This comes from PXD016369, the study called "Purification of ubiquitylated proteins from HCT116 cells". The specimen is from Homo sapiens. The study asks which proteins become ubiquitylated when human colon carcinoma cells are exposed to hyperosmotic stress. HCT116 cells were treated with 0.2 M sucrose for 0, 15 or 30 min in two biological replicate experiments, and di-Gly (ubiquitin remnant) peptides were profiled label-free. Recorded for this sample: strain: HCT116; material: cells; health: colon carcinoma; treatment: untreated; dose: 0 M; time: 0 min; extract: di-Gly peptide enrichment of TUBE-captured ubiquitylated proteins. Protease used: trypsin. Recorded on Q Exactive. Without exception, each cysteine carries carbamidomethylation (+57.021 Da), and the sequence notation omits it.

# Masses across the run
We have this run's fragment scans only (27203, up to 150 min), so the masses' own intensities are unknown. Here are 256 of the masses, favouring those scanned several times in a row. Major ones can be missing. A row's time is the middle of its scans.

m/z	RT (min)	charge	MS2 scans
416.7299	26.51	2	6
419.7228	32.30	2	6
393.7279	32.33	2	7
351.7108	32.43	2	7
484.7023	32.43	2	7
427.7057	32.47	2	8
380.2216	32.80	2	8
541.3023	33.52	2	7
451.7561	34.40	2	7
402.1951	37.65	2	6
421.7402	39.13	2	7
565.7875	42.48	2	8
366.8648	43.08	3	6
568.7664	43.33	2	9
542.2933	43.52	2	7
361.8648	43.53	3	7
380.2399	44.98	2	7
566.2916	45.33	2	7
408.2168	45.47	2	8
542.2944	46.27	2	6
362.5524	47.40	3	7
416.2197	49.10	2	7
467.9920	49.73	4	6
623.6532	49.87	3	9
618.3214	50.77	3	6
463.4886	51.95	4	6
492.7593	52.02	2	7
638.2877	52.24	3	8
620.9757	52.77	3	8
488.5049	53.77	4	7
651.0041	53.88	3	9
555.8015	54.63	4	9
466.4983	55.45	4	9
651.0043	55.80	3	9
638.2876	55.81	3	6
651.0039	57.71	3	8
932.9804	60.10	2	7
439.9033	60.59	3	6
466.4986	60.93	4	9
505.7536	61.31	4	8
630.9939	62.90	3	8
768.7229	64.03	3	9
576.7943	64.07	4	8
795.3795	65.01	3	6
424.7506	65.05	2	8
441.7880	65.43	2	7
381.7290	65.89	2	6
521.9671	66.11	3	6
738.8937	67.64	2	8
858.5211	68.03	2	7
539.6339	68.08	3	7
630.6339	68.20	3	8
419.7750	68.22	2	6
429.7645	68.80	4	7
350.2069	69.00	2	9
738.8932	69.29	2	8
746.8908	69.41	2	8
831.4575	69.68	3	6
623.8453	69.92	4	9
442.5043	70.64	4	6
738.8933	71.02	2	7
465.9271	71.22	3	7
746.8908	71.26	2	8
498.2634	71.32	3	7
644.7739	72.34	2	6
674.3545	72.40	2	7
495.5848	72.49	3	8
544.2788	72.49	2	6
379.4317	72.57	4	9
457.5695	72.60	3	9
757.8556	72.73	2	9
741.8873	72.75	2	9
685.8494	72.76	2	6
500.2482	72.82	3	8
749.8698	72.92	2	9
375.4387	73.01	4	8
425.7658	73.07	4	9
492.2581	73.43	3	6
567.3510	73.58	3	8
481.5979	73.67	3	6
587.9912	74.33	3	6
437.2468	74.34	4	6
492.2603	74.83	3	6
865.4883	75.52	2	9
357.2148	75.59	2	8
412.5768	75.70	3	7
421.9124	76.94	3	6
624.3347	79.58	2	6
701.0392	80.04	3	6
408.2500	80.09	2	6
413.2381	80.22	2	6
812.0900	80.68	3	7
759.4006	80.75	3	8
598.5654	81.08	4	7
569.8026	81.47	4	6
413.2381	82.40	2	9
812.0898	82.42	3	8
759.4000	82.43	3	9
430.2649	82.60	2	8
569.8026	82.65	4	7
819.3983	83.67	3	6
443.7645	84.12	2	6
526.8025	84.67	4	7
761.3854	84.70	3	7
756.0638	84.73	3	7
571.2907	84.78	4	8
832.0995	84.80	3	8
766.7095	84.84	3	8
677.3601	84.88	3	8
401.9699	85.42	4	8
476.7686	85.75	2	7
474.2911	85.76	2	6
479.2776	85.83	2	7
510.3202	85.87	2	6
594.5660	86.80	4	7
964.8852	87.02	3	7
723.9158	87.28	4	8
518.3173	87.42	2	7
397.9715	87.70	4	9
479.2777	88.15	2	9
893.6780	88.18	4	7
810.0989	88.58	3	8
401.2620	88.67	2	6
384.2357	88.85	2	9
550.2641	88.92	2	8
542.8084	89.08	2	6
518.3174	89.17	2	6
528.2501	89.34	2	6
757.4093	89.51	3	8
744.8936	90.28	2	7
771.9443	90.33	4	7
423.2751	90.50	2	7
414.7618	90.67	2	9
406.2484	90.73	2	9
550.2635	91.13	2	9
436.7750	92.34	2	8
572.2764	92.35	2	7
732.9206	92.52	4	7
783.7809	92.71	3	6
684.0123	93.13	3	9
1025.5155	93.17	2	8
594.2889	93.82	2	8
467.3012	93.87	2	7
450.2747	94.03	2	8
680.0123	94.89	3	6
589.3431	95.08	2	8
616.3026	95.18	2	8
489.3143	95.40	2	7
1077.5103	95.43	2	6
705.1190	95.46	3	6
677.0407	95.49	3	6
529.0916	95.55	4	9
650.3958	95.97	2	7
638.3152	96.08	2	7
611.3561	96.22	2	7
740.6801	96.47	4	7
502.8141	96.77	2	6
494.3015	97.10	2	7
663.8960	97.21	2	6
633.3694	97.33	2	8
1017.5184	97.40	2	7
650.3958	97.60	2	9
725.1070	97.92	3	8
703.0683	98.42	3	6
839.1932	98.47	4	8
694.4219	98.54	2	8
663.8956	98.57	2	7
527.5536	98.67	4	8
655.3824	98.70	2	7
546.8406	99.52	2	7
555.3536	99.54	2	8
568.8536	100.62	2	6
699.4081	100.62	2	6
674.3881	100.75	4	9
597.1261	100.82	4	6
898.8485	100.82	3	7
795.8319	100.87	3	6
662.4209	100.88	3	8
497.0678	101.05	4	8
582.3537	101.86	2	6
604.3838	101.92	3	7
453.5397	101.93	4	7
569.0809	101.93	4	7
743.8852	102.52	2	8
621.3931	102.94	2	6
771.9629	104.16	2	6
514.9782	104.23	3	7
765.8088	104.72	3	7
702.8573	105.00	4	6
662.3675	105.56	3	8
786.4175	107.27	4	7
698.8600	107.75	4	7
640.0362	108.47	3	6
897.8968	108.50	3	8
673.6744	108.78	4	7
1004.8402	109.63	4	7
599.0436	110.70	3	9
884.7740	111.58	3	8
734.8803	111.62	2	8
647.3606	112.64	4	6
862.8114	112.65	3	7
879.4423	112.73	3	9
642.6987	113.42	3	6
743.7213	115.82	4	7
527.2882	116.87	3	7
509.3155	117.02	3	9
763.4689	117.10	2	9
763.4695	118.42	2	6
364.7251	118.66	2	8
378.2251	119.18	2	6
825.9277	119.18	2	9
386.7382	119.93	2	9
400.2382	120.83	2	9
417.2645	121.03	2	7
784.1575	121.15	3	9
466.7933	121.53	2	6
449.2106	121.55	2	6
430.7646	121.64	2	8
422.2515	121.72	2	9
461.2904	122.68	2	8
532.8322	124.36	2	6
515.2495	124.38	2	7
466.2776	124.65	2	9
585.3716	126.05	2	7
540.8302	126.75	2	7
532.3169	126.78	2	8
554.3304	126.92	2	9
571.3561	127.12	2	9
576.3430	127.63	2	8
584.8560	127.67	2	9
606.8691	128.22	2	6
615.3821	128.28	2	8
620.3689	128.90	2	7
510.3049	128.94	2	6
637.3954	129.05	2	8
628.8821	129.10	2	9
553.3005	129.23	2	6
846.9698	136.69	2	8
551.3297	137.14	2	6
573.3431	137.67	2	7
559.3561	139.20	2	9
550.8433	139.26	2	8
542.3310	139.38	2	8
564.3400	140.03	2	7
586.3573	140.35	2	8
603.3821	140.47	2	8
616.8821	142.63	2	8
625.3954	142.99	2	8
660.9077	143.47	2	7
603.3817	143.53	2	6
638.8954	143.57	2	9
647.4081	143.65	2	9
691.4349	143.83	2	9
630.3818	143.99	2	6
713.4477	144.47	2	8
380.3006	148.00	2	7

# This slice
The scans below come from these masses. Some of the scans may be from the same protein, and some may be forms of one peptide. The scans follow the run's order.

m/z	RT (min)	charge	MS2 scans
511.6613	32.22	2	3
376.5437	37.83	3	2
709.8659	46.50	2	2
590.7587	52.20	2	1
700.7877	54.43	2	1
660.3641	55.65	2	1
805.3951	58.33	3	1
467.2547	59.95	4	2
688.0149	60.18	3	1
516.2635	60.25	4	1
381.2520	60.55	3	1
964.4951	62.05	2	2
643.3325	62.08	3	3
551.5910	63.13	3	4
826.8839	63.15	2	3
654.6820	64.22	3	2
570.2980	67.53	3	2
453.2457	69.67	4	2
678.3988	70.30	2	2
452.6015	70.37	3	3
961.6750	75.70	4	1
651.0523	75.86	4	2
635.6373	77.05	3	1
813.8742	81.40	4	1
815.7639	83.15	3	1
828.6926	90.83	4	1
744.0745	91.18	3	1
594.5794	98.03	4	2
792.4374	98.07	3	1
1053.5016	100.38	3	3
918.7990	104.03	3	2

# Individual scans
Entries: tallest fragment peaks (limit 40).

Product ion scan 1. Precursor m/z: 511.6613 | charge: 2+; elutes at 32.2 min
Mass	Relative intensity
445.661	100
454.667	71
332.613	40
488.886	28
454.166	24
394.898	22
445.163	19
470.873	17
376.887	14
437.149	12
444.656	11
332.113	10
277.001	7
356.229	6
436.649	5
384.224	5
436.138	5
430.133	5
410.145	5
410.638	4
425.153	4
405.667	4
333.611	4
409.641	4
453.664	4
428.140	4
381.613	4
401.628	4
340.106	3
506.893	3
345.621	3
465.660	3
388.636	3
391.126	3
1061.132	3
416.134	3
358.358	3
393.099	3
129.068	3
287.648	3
Sequence: unknown

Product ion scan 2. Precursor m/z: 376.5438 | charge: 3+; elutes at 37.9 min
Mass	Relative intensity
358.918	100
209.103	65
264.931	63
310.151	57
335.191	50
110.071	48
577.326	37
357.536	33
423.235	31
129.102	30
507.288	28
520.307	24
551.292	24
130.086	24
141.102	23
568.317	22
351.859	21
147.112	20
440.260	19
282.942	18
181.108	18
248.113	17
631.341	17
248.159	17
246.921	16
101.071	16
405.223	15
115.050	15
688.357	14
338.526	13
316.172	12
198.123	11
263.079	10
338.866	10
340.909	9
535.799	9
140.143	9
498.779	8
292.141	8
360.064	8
Sequence: HATLQK[+114.0429]STK
Conf.: 0.99
Source protein: Transcription intermediary factor 1-beta (TRIM28, Q13263)
Peak annotations: 147.11 (y(1)); 248.16 (y(2)); 335.19 (y(3)); 577.33 (y(4)); 209.10 (b(2)); 310.15 (b(3)); 423.24 (b(4)); 551.29 (b(5)); 129.10 (y(1)-H2O); 130.09 (y(1)-NH3); 688.36 (y(5)-NH3); 292.14 (b(3)-H2O); 405.22 (b(4)-H2O); 181.11 (a(2)); 101.07 (imm. Q); 110.07 (imm. H)

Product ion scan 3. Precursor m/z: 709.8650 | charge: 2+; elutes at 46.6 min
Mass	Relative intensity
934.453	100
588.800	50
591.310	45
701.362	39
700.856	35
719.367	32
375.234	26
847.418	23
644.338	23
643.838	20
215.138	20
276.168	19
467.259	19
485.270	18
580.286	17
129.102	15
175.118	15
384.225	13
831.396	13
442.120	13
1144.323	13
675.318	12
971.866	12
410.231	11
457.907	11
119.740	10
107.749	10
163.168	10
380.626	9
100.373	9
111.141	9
Sequence: EIK[+114.0429]SQQSEVTR
Conf.: 0.99
Source protein: SH3 domain-binding glutamic acid-rich-like protein 3 (SH3BGRL3, Q9H299)
Peak annotations: 175.12 (y(1)); 276.17 (y(2)); 375.23 (y(3)); 591.31 (y(5)); 719.37 (y(6)); 847.42 (y(7)); 934.45 (y(8)); 588.80 (y(9)++); 485.27 (b(3)); 580.29 (y(9)-NH3++); 467.26 (b(3)-H2O); 215.14 (a(2)); 700.86 (precursor-H2O++); 701.36 (precursor-H2O++ 13C)

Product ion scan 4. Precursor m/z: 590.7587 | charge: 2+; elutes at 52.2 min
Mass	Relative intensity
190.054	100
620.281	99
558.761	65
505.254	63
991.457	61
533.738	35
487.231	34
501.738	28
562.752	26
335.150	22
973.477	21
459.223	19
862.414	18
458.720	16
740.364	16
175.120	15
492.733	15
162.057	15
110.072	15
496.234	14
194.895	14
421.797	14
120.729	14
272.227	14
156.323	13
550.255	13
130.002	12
Sequence: [+42.0106]-M[+15.9949]EK[+114.0429]DGLCR
Conf.: 0.99
Source protein: Cyclin-dependent kinase 6 (CDK6, Q00534)
Peak annotations: 175.12 (y(1)); 335.15 (y(2)); 505.25 (y(4)); 620.28 (y(5)); 862.41 (y(6)); 991.46 (y(7)); 496.23 (y(7)++); 190.05 (b(1)); 487.23 (y(7)-H2O++); 162.06 (a(1)); 558.76 (precursor-CH4SO++)

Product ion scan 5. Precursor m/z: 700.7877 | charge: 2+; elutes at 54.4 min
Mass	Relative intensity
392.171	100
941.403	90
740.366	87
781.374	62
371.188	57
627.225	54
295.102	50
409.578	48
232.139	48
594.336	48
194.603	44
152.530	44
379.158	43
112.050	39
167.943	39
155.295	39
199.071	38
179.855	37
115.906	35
Sequence: [+42.0106]-SSNECFK[+114.0429]CGR
Conf.: 0.90
Source protein: CCHC-type zinc finger nucleic acid binding protein (CNBP, P62633)
Peak annotations: 232.14 (y(2)); 392.17 (y(3)); 781.37 (y(5)); 941.40 (y(6)); 199.07 (b(2)-H2O)

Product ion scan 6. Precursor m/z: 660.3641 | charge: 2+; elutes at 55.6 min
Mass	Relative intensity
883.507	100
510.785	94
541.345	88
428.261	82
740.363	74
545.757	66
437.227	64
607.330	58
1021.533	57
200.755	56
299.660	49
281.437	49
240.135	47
Sequence: K[+114.0429]GHAVGDIPGVR
Conf.: 0.90
Source protein: Small ribosomal subunit protein uS12 (RPS23, P62266)
Peak annotations: 428.26 (y(4)); 541.35 (y(5)); 883.51 (y(9)); 510.79 (y(10)++); 437.23 (b(3)); 607.33 (b(5))

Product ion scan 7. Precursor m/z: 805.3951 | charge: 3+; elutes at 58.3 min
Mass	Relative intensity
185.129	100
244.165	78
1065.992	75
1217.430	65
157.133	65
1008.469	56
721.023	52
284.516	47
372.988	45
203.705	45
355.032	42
Sequence: LAVDEEENADNNTK[+114.0429]ANVTKPK
Conf.: 0.30
Other candidates: LAVDEEENADNNTKANVTK[+114.0429]PK, probability 0.30
Source protein: Transferrin receptor protein 1 (TFRC, P02786), if the peptide is right
Peak annotations for the first candidate: 244.17 (y(2)); 1008.47 (y(17)++); 1065.99 (y(18)++); 185.13 (b(2)); 157.13 (a(2))

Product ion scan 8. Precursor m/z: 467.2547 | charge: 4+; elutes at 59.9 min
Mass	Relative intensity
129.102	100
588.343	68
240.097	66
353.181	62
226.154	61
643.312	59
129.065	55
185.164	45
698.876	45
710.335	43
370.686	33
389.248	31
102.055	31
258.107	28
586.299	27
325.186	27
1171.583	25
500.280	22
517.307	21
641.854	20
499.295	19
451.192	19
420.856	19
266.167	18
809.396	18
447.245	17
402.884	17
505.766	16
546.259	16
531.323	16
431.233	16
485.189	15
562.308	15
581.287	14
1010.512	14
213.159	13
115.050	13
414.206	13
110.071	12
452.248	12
Sequence: EQIVPKPEEEVAQK[+114.0429]K
Conf.: 0.90
Source protein: Large ribosomal subunit protein uL22 (RPL17, P18621)
Peak annotations: 389.25 (y(2)); 517.31 (y(3)); 588.34 (y(4)); 1171.58 (y(9)); 586.30 (y(9)++); 698.88 (y(11)++); 258.11 (b(2)); 129.10 (y(1)-H2O); 499.30 (y(3)-H2O); 500.28 (y(3)-NH3); 240.10 (b(2)-H2O); 353.18 (b(3)-H2O); 452.25 (b(4)-H2O); 581.29 (b(10)-H2O++); 102.06 (a(1)); 485.19 (internal PEEE); 710.34 (internal PKPEEE)

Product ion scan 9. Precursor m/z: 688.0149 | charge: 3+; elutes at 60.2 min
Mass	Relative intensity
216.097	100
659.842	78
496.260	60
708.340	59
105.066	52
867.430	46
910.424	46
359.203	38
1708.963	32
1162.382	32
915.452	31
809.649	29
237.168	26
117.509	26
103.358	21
Sequence: SQLANTEPTK[+114.0429]GLPDHPSR
Conf.: 0.90
Source protein: Hypoxia-inducible lipid droplet-associated protein (HILPDA, Q9Y5L2)
Peak annotations: 359.20 (y(3)); 496.26 (y(4)); 708.34 (y(6)); 659.84 (y(11)++); 867.43 (y(15)++); 216.10 (b(2)); 915.45 (y(16)-NH3++)

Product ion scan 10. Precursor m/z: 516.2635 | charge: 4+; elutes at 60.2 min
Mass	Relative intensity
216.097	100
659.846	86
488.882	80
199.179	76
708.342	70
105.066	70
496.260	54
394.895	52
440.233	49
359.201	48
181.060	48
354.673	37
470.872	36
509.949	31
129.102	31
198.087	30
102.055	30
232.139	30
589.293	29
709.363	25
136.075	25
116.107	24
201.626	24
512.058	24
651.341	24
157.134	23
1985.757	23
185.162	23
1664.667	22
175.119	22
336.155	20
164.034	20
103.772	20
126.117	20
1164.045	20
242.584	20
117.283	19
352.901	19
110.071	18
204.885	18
The same neutral mass as scan 9, in a different charge state and at about the same time. The peaks in common include that scan's b(2), y(3), y(4), y(6) and y(11)++.
Sequence: SQLANTEPTK[+114.0429]GLPDHPSR
Conf.: 0.90
Source protein: Hypoxia-inducible lipid droplet-associated protein (HILPDA, Q9Y5L2)
Peak annotations: 175.12 (y(1)); 359.20 (y(3)); 496.26 (y(4)); 708.34 (y(6)); 354.67 (y(6)++); 659.85 (y(11)++); 440.23 (y(11)+++); 216.10 (b(2)); 651.34 (y(11)-NH3++); 198.09 (b(2)-H2O); 102.06 (imm. E); 110.07 (imm. H)

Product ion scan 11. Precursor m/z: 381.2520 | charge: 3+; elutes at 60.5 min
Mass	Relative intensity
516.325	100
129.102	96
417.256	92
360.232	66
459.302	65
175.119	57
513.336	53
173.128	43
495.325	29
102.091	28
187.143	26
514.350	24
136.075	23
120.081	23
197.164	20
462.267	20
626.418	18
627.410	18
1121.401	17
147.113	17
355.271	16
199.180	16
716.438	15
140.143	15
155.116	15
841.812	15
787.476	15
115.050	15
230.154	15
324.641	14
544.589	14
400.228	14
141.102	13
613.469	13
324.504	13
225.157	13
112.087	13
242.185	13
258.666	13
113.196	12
Sequence: KLLASLVK[+114.0429]R
Conf.: 0.99
Source protein: Transcription intermediary factor 1-beta (TRIM28, Q13263)
Peak annotations: 175.12 (y(1)); 417.26 (y(2)); 516.33 (y(3)); 258.67 (y(3)++); 716.44 (y(5)); 787.48 (y(6)); 242.19 (b(2)); 355.27 (b(3)); 513.34 (b(5)); 626.42 (b(6)); 400.23 (y(2)-NH3); 225.16 (b(2)-NH3); 495.33 (b(5)-H2O); 112.09 (imm. R-NH3)

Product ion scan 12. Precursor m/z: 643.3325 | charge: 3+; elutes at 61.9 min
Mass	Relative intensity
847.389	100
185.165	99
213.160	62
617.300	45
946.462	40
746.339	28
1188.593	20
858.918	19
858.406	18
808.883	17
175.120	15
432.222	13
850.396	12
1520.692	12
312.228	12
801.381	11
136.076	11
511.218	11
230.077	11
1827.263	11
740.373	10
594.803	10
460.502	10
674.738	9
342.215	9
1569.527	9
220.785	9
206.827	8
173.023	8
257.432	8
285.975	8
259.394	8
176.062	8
Sequence: VLVNDAQK[+114.0429]VTEGQQER
Conf.: 0.99
Source protein: Transcription intermediary factor 1-beta (TRIM28, Q13263)
Peak annotations: 175.12 (y(1)); 432.22 (y(3)); 617.30 (y(5)); 746.34 (y(6)); 847.39 (y(7)); 946.46 (y(8)); 1188.59 (y(9)); 594.80 (y(9)++); 808.88 (y(13)++); 858.41 (y(14)++); 213.16 (b(2)); 312.23 (b(3)); 740.37 (b(13)-NH3++); 185.17 (a(2)); 230.08 (internal ND); 342.22 (internal K[+114.0429]V)

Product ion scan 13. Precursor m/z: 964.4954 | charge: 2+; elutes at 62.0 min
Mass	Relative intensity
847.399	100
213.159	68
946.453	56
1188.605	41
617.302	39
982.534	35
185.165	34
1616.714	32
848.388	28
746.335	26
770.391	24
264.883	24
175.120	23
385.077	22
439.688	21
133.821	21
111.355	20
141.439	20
Same neutral mass as scan 12, at another charge and at about the same time. The peaks in common include that scan's b(2), y(1), y(5), y(6), y(7), y(8) and y(9).
Sequence: VLVNDAQK[+114.0429]VTEGQQER
Conf.: 0.90
Source protein: Transcription intermediary factor 1-beta (TRIM28, Q13263)
Peak annotations: 175.12 (y(1)); 617.30 (y(5)); 746.34 (y(6)); 847.40 (y(7)); 946.45 (y(8)); 1188.61 (y(9)); 213.16 (b(2)); 982.53 (b(8)); 185.17 (a(2))

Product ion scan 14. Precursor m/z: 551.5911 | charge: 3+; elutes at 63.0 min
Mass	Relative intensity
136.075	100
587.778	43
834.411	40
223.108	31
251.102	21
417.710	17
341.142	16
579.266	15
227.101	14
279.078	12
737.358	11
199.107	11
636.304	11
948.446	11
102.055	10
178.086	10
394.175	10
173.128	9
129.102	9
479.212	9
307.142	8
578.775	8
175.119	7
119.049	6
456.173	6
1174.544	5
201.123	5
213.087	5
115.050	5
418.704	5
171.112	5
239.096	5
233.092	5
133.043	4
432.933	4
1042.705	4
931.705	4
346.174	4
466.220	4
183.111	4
Sequence: YSLDPENPTK[+114.0429]SCK
Conf.: 0.99
Source protein: Large ribosomal subunit protein uL22 (RPL17, P18621)
Peak annotations: 307.14 (y(2)); 394.18 (y(3)); 636.30 (y(4)); 737.36 (y(5)); 834.41 (y(6)); 417.71 (y(6)++); 948.45 (y(7)); 1174.54 (y(9)); 587.78 (y(9)++); 251.10 (b(2)); 479.21 (b(4)); 129.10 (y(1)-H2O); 466.22 (y(7)-NH3++); 578.78 (y(9)-H2O++); 579.27 (y(9)-NH3++); 233.09 (b(2)-H2O); 346.17 (b(3)-H2O); 223.11 (a(2)); 171.11 (internal PT-CO); 173.13 (internal SL-CO); 183.11 (internal SL-H2O); 199.11 (internal PT); 201.12 (internal SL); 213.09 (internal DP); 227.10 (internal PE); 341.14 (internal PEN); 456.17 (internal DPEN); 102.06 (imm. E); 133.04 (imm. C(cam)); 136.08 (imm. Y)

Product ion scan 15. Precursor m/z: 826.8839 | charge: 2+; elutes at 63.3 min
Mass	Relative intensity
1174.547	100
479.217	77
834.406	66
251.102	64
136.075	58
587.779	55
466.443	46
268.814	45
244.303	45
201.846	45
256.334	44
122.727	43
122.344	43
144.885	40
Same neutral mass as scan 14, at another charge and at about the same time. The peaks in common include scan 14's b(2), b(4), y(6), y(9) and y(9)++.
Sequence: YSLDPENPTK[+114.0429]SCK
Conf.: 0.85
Other candidates: YSLDPENPTKSCK[+114.0429], probability 0.05
Source protein: Large ribosomal subunit protein uL22 (RPL17, P18621)
Peak annotations for the first candidate: 834.41 (y(6)); 1174.55 (y(9)); 587.78 (y(9)++); 251.10 (b(2)); 479.22 (b(4)); 136.08 (imm. Y)

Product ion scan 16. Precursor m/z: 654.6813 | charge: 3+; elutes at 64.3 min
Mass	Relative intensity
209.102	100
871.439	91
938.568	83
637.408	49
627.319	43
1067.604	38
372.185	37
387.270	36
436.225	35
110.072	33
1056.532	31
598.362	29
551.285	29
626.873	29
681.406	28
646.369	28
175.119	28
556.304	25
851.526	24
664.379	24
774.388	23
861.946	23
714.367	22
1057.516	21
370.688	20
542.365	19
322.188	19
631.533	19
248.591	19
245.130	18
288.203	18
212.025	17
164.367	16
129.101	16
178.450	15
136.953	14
Sequence: AHLGTALK[+114.0429]ANPFGGASHAK
Conf.: 0.90
Source protein: Small ribosomal subunit protein uS12 (RPS23, P62266)
Peak annotations: 627.32 (y(7)); 774.39 (y(8)); 871.44 (y(9)); 436.23 (y(9)++); 1056.53 (y(11)); 209.10 (b(2)); 322.19 (b(3)); 551.29 (b(6)); 664.38 (b(7)); 129.10 (y(1)-H2O); 646.37 (b(7)-H2O); 245.13 (internal PF); 110.07 (imm. H)

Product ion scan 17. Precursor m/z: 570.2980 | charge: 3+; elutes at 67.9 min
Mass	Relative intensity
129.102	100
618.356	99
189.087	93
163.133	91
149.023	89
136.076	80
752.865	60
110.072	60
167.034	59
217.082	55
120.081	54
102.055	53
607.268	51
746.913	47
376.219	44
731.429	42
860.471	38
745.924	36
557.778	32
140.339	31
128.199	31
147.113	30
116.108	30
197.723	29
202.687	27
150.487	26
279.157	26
Sequence: SEFKDIEEIK[+114.0429]TQK
Conf.: 0.99
Source protein: Gap junction beta-2 protein (GJB2, P29033)
Peak annotations: 147.11 (y(1)); 376.22 (y(3)); 618.36 (y(4)); 731.43 (y(5)); 860.47 (y(6)); 746.91 (y(11)++); 217.08 (b(2)); 607.27 (b(5)); 129.10 (y(1)-H2O); 189.09 (a(2)); 102.06 (imm. E); 120.08 (imm. F)

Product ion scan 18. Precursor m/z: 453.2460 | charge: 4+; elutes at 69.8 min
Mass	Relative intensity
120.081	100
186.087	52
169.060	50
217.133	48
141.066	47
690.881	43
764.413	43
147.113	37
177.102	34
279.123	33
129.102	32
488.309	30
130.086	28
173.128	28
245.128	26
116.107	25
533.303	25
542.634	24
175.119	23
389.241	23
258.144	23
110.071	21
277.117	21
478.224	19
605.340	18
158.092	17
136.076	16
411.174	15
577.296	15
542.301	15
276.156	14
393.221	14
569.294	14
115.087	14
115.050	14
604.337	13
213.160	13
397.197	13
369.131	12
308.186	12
Sequence: ANPFGGASHAK[+114.0429]GIVLEK
Conf.: 0.90
Source protein: Small ribosomal subunit protein uS12 (RPS23, P62266)
Peak annotations: 147.11 (y(1)); 276.16 (y(2)); 389.24 (y(3)); 488.31 (y(4)); 690.88 (y(13)++); 764.41 (y(14)++); 542.30 (y(15)+++); 186.09 (b(2)); 129.10 (y(1)-H2O); 130.09 (y(1)-NH3); 258.14 (y(2)-H2O); 169.06 (b(2)-NH3); 158.09 (a(2)); 115.05 (internal GG); 213.16 (internal IV); 217.13 (internal PF-CO); 245.13 (internal PF); 110.07 (imm. H); 120.08 (imm. F); 542.63 (y(15)+++ 13C)

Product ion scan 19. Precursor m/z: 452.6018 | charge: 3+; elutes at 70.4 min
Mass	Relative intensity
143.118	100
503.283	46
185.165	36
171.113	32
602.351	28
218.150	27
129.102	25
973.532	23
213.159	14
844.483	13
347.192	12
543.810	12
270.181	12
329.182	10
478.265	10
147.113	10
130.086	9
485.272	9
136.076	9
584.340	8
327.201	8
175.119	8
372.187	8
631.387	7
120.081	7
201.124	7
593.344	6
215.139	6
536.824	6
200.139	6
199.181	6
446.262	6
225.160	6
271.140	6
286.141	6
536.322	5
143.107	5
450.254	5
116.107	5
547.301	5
Sequence: GIVLEK[+114.0429]VGVEAK
Conf.: 0.99
Source protein: Small ribosomal subunit protein uS12 (RPS23, P62266)
Peak annotations: 147.11 (y(1)); 218.15 (y(2)); 347.19 (y(3)); 446.26 (y(4)); 503.28 (y(5)); 602.35 (y(6)); 844.48 (y(7)); 973.53 (y(8)); 543.81 (y(9)++); 593.34 (y(10)++); 171.11 (b(2)); 270.18 (b(3)); 129.10 (y(1)-H2O); 130.09 (y(1)-NH3); 200.14 (y(2)-H2O); 201.12 (y(2)-NH3); 329.18 (y(3)-H2O); 485.27 (y(5)-H2O); 584.34 (y(6)-H2O); 478.27 (y(8)-H2O++); 143.12 (a(2)); 185.17 (internal IV-CO); 213.16 (internal IV); 286.14 (internal GVE); 372.19 (internal EK[+114.0429])

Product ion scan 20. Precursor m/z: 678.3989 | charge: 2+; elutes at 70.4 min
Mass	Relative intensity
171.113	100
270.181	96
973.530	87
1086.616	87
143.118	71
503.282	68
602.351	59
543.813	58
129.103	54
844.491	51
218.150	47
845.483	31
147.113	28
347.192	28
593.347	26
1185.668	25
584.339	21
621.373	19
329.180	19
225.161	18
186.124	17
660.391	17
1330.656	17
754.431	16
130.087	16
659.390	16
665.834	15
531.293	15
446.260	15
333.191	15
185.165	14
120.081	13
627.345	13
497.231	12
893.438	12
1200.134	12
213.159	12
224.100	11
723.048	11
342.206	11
The same neutral mass as scan 19, in a different charge state and at about the same time. The peaks in common include scan 19's y(3), y(4), y(5), y(6), y(7), y(8), y(9)++ and y(10)++.
Sequence: GIVLEK[+114.0429]VGVEAK
Conf.: 0.99
Source protein: Small ribosomal subunit protein uS12 (RPS23, P62266)
Peak annotations: 147.11 (y(1)); 218.15 (y(2)); 347.19 (y(3)); 446.26 (y(4)); 503.28 (y(5)); 602.35 (y(6)); 844.49 (y(7)); 973.53 (y(8)); 1086.62 (y(9)); 543.81 (y(9)++); 1185.67 (y(10)); 593.35 (y(10)++); 171.11 (b(2)); 270.18 (b(3)); 129.10 (y(1)-H2O); 130.09 (y(1)-NH3); 329.18 (y(3)-H2O); 584.34 (y(6)-H2O); 143.12 (a(2)); 185.17 (internal IV-CO); 213.16 (internal IV)

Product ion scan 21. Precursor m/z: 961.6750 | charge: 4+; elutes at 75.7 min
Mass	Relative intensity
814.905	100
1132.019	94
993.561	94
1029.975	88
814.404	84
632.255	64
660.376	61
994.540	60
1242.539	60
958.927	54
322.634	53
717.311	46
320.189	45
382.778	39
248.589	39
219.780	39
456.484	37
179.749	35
Sequence: QGSGSSQPM[+15.9949]EVQEGYGFGSGDDPYSSAEPHVSGVK[+114.0429]R
Conf.: 0.60
Source protein: Transcription intermediary factor 1-beta (TRIM28, Q13263), if the peptide is right
Peak annotations: 660.38 (y(5)); 993.56 (y(8)); 814.40 (y(14)++); 1029.98 (y(19)++); 1132.02 (y(21)++); 632.26 (b(7)); 814.91 (y(14)++ 13C)

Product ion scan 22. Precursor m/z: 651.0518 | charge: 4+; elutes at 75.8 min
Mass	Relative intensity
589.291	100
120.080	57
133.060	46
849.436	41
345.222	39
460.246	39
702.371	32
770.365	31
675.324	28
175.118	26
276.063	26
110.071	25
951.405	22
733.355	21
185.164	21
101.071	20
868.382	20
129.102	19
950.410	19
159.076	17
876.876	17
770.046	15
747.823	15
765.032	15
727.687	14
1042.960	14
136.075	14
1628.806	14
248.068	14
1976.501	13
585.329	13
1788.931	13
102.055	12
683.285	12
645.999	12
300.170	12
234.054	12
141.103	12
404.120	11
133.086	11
Sequence: DCQLNAHK[+114.0429]DHQYQFLEDAVR
Conf.: 0.90
Source protein: Transcription intermediary factor 1-beta (TRIM28, Q13263)
Peak annotations: 175.12 (y(1)); 345.22 (y(3)); 460.25 (y(4)); 589.29 (y(5)); 702.37 (y(6)); 849.44 (y(7)); 733.36 (y(17)+++); 276.06 (b(2)); 404.12 (b(3)); 876.88 (b(13)++); 950.41 (b(14)++); 248.07 (a(2)); 101.07 (imm. Q); 102.06 (imm. E); 110.07 (imm. H); 120.08 (imm. F); 136.08 (imm. Y)

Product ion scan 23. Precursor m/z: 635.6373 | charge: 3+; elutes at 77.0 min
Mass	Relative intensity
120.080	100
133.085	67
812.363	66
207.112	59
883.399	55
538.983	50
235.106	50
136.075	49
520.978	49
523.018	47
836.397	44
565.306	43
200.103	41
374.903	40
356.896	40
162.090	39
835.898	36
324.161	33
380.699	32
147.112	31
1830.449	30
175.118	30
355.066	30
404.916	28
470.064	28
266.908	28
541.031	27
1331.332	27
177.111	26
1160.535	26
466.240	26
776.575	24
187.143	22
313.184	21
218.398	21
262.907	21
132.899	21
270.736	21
Sequence: FSPDGK[+114.0429]YLASCVQYR
Conf.: 0.90
Source protein: WD repeat-containing protein WRAP73 (WRAP73, Q9P2S5)
Peak annotations: 175.12 (y(1)); 466.24 (y(3)); 565.31 (y(4)); 812.36 (y(6)); 883.40 (y(7)); 835.90 (y(13)++); 235.11 (b(2)); 207.11 (a(2)); 120.08 (imm. F); 136.08 (imm. Y); 836.40 (y(13)++ 13C)

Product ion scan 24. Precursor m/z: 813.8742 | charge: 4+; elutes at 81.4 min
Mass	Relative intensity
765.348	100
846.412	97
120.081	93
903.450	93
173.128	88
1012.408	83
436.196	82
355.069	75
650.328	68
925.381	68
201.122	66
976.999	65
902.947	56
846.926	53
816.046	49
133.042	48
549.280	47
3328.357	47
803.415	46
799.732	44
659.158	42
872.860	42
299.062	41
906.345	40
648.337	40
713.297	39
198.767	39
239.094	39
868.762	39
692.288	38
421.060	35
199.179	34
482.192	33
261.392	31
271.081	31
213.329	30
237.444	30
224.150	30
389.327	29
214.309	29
Sequence: TVYCNVHK[+114.0429]HEPLVLFCESCDTLTCR
Conf.: 0.90
Source protein: Transcription intermediary factor 1-beta (TRIM28, Q13263)
Peak annotations: 436.20 (y(3)); 549.28 (y(4)); 650.33 (y(5)); 765.35 (y(6)); 925.38 (y(7)); 1012.41 (y(8)); 201.12 (b(2)); 846.41 (b(13)++); 902.95 (b(14)++); 173.13 (a(2)); 120.08 (imm. F); 133.04 (imm. C(cam)); 903.45 (b(14)++ 13C)

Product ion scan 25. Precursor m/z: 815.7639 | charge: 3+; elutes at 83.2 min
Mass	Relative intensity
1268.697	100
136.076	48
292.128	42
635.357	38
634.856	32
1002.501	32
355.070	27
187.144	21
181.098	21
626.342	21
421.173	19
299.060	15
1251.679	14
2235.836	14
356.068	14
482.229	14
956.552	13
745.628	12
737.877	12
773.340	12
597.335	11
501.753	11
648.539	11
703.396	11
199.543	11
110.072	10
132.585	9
Sequence: YQEVTNTDLIPNTQIK[+114.0429]ALNR
Conf.: 0.60
Source protein: TATA box-binding protein-associated factor RNA polymerase I subunit B (TAF1B, Q53T94), if the peptide is right
Peak annotations: 956.55 (y(7)); 1268.70 (y(10)); 634.86 (y(10)++); 292.13 (b(2)); 421.17 (b(3)); 1251.68 (y(10)-NH3); 626.34 (y(10)-NH3++); 136.08 (imm. Y); 635.36 (y(10)++ 13C)

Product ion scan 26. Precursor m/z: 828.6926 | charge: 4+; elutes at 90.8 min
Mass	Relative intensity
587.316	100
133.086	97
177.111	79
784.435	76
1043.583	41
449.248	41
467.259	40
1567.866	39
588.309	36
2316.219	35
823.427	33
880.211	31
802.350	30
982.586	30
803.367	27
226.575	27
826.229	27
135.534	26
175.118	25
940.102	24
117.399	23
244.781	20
Sequence: AGAGPLPSSESKYEIASVPVSLQTLK[+114.0429]PVTDR
Conf.: 0.60
Source protein: WD repeat-containing protein WRAP73 (WRAP73, Q9P2S5), if the peptide is right
Peak annotations: 175.12 (y(1)); 587.32 (y(5)); 1043.58 (y(8)); 1567.87 (y(13)); 784.44 (y(13)++); 467.26 (b(6)); 449.25 (b(6)-H2O)

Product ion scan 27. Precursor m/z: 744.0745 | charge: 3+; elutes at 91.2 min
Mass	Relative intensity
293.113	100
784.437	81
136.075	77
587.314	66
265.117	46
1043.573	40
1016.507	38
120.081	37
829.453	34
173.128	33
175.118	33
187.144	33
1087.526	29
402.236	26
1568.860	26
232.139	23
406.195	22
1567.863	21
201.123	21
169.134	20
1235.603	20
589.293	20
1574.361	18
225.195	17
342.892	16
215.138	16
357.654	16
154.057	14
Sequence: YEIASVPVSLQTLK[+114.0429]PVTDR
Conf.: 0.90
Source protein: WD repeat-containing protein WRAP73 (WRAP73, Q9P2S5)
Peak annotations: 175.12 (y(1)); 587.31 (y(5)); 829.45 (y(6)); 1043.57 (y(8)); 1567.86 (y(13)); 784.44 (y(13)++); 293.11 (b(2)); 406.20 (b(3)); 265.12 (a(2)); 173.13 (internal SL-CO); 187.14 (internal TL-CO); 201.12 (internal SL); 215.14 (internal TL); 136.08 (imm. Y); 1568.86 (y(13) 13C)

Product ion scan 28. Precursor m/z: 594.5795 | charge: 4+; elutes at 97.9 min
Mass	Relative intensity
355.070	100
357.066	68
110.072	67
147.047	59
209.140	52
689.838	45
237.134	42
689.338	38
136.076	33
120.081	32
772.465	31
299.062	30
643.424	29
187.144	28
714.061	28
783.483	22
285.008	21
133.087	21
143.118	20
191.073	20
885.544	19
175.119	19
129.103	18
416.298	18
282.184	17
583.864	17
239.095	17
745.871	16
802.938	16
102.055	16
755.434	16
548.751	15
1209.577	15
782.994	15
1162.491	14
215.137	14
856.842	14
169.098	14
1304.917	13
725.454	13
Sequence: HVFWGSGSHTLPALLENLKLR
Conf.: 0.90
Source protein: Transferrin receptor protein 1 (TFRC, P02786)
Peak annotations: 175.12 (y(1)); 416.30 (y(3)); 643.42 (y(5)); 772.47 (y(6)); 885.54 (y(7)); 583.86 (y(10)++); 237.13 (b(2)); 548.75 (b(10)++); 1209.58 (b(11)); 689.34 (b(13)++); 745.87 (b(14)++); 755.43 (y(6)-NH3); 209.14 (a(2)); 102.06 (imm. E); 110.07 (imm. H); 120.08 (imm. F); 689.84 (b(13)++ 13C)

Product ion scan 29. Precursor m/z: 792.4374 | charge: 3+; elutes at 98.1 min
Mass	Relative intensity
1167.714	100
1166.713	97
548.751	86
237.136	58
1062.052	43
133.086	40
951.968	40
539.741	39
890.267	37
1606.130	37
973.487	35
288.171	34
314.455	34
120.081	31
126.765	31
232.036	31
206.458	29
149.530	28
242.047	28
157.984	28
Sequence: HVFWGSGSHTLPALLENLKLR
Conf.: 0.60
Source protein: Transferrin receptor protein 1 (TFRC, P02786), if the peptide is right
Peak annotations: 1166.71 (y(10)); 237.14 (b(2)); 548.75 (b(10)++); 539.74 (b(10)-H2O++); 120.08 (imm. F); 1167.71 (y(10) 13C)

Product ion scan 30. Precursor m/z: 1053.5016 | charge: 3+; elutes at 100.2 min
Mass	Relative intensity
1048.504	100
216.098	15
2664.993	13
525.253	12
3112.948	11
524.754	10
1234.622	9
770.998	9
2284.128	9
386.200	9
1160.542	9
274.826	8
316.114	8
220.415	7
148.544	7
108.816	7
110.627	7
Sequence: NTVADVDEK[+114.0429]ASAALYDFSVPSSETVICR
Conf.: 0.60
Source protein: Krueppel-like factor 10 (KLF10, Q13118), if the peptide is right
Peak annotations: 1048.50 (y(9)); 524.75 (y(9)++); 1234.62 (y(11)); 216.10 (b(2)); 386.20 (b(4)); 525.25 (y(9)++ 13C)

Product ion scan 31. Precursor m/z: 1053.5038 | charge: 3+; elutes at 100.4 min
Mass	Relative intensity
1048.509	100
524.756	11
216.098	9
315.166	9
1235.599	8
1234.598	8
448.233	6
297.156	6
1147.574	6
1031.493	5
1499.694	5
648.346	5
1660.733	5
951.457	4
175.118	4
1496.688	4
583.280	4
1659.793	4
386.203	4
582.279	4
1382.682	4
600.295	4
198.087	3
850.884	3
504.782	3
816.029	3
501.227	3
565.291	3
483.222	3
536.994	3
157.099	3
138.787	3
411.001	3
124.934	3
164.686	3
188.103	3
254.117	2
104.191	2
Sequence: NTVADVDEK[+114.0429]ASAALYDFSVPSSETVICR
Conf.: 0.99
Source protein: Krueppel-like factor 10 (KLF10, Q13118)
Peak annotations: 175.12 (y(1)); 448.23 (y(3)); 648.35 (y(5)); 951.46 (y(8)); 1048.51 (y(9)); 524.76 (y(9)++); 1147.57 (y(10)); 1234.60 (y(11)); 1496.69 (y(13)); 216.10 (b(2)); 315.17 (b(3)); 386.20 (b(4)); 501.23 (b(5)); 600.30 (b(6)); 1031.49 (y(9)-NH3); 565.29 (y(10)-H2O++); 198.09 (b(2)-H2O); 297.16 (b(3)-H2O); 483.22 (b(5)-H2O); 582.28 (b(6)-H2O); 583.28 (b(6)-NH3); 188.10 (a(2)); 1235.60 (y(11) 13C)

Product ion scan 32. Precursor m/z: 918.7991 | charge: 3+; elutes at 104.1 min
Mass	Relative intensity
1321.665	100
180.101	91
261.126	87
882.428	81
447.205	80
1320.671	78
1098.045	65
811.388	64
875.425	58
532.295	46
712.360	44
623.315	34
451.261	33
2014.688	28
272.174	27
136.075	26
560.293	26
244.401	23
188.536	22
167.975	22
Sequence: LM[+15.9949]WIPDTK[+114.0429]GVYPDLLATSGDYLR
Conf.: 0.90
Source protein: DDB1- and CUL4-associated factor 7 (DCAF7, P61962)
Peak annotations: 451.26 (y(3)); 623.32 (y(5)); 811.39 (y(7)); 882.43 (y(8)); 1320.67 (y(12)); 1098.05 (y(19)++); 261.13 (b(2)); 447.21 (b(3)); 560.29 (b(4)); 532.30 (a(4)); 712.36 (internal PDTK[+114.0429]GV); 136.08 (imm. Y); 1321.67 (y(12) 13C)

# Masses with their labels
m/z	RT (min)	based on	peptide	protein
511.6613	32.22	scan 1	not assigned	-
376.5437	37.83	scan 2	HATLQK[+114.0429]STK	TRIM28
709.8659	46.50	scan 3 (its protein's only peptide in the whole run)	EIK[+114.0429]SQQSEVTR	SH3BGRL3 (rests on one peptide)
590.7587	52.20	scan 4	[+42.0106]-M[+15.9949]EK[+114.0429]DGLCR	CDK6
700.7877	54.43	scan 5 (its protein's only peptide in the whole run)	[+42.0106]-SSNECFK[+114.0429]CGR	CNBP (rests on one peptide)
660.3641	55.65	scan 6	K[+114.0429]GHAVGDIPGVR	RPS23
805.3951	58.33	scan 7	LAVDEEENADNNTK[+114.0429]ANVTKPK (only a guess)	TFRC, if the peptide is right
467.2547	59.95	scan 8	EQIVPKPEEEVAQK[+114.0429]K	RPL17
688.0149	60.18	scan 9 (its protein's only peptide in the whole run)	SQLANTEPTK[+114.0429]GLPDHPSR	HILPDA (rests on one peptide)
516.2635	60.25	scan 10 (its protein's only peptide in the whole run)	SQLANTEPTK[+114.0429]GLPDHPSR	HILPDA (rests on one peptide)
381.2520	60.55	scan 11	KLLASLVK[+114.0429]R	TRIM28
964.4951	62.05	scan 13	VLVNDAQK[+114.0429]VTEGQQER	TRIM28
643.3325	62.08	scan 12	VLVNDAQK[+114.0429]VTEGQQER	TRIM28
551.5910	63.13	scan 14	YSLDPENPTK[+114.0429]SCK	RPL17
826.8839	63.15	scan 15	YSLDPENPTK[+114.0429]SCK (site uncertain)	RPL17
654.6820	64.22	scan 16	AHLGTALK[+114.0429]ANPFGGASHAK	RPS23
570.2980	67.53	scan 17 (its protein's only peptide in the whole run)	SEFKDIEEIK[+114.0429]TQK	GJB2 (rests on one peptide)
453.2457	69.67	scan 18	ANPFGGASHAK[+114.0429]GIVLEK	RPS23
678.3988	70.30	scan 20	GIVLEK[+114.0429]VGVEAK	RPS23
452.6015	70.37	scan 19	GIVLEK[+114.0429]VGVEAK	RPS23
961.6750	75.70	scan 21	QGSGSSQPM[+15.9949]EVQEGYGFGSGDDPYSSAEPHVSGVK[+114.0429]R (uncertain)	TRIM28, if the peptide is right
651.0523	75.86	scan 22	DCQLNAHK[+114.0429]DHQYQFLEDAVR	TRIM28
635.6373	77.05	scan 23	FSPDGK[+114.0429]YLASCVQYR	WRAP73
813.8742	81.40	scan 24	TVYCNVHK[+114.0429]HEPLVLFCESCDTLTCR	TRIM28
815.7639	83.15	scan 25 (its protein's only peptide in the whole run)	YQEVTNTDLIPNTQIK[+114.0429]ALNR (uncertain)	TAF1B, if the peptide is right (rests on one peptide)
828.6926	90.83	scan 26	AGAGPLPSSESKYEIASVPVSLQTLK[+114.0429]PVTDR (uncertain)	WRAP73, if the peptide is right
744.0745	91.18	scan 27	YEIASVPVSLQTLK[+114.0429]PVTDR	WRAP73
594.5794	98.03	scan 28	HVFWGSGSHTLPALLENLKLR	TFRC
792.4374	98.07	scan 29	HVFWGSGSHTLPALLENLKLR (uncertain)	TFRC, if the peptide is right
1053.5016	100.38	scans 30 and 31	NTVADVDEK[+114.0429]ASAALYDFSVPSSETVICR	KLF10
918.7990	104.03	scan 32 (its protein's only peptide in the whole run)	LM[+15.9949]WIPDTK[+114.0429]GVYPDLLATSGDYLR	DCAF7 (rests on one peptide)

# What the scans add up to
- Scans 2, 11, 12, 13, 22 and 24: 5 peptides of Transcription intermediary factor 1-beta (TRIM28, Q13263). These scans cover residues 206-250, 254-262, 267-275 and 312-327 of its 835 residues. Scan 21 may belong here too.
- Scans 6, 16, 18, 19 and 20: 4 peptides of Small ribosomal subunit protein uS12 (RPS23, P62266). These scans cover residues 30-60 and 108-119 of its 143 residues.
- Scans 8, 14 and 15: 2 peptides of Large ribosomal subunit protein uL22 (RPL17, P18621). These scans cover residues 4-16 and 154-168 of its 184 residues.
- Scans 23 and 27: 2 peptides of WD repeat-containing protein WRAP73 (WRAP73, Q9P2S5). These scans cover residues 16-30 and 308-326 of its 460 residues. Scan 26 may belong here too.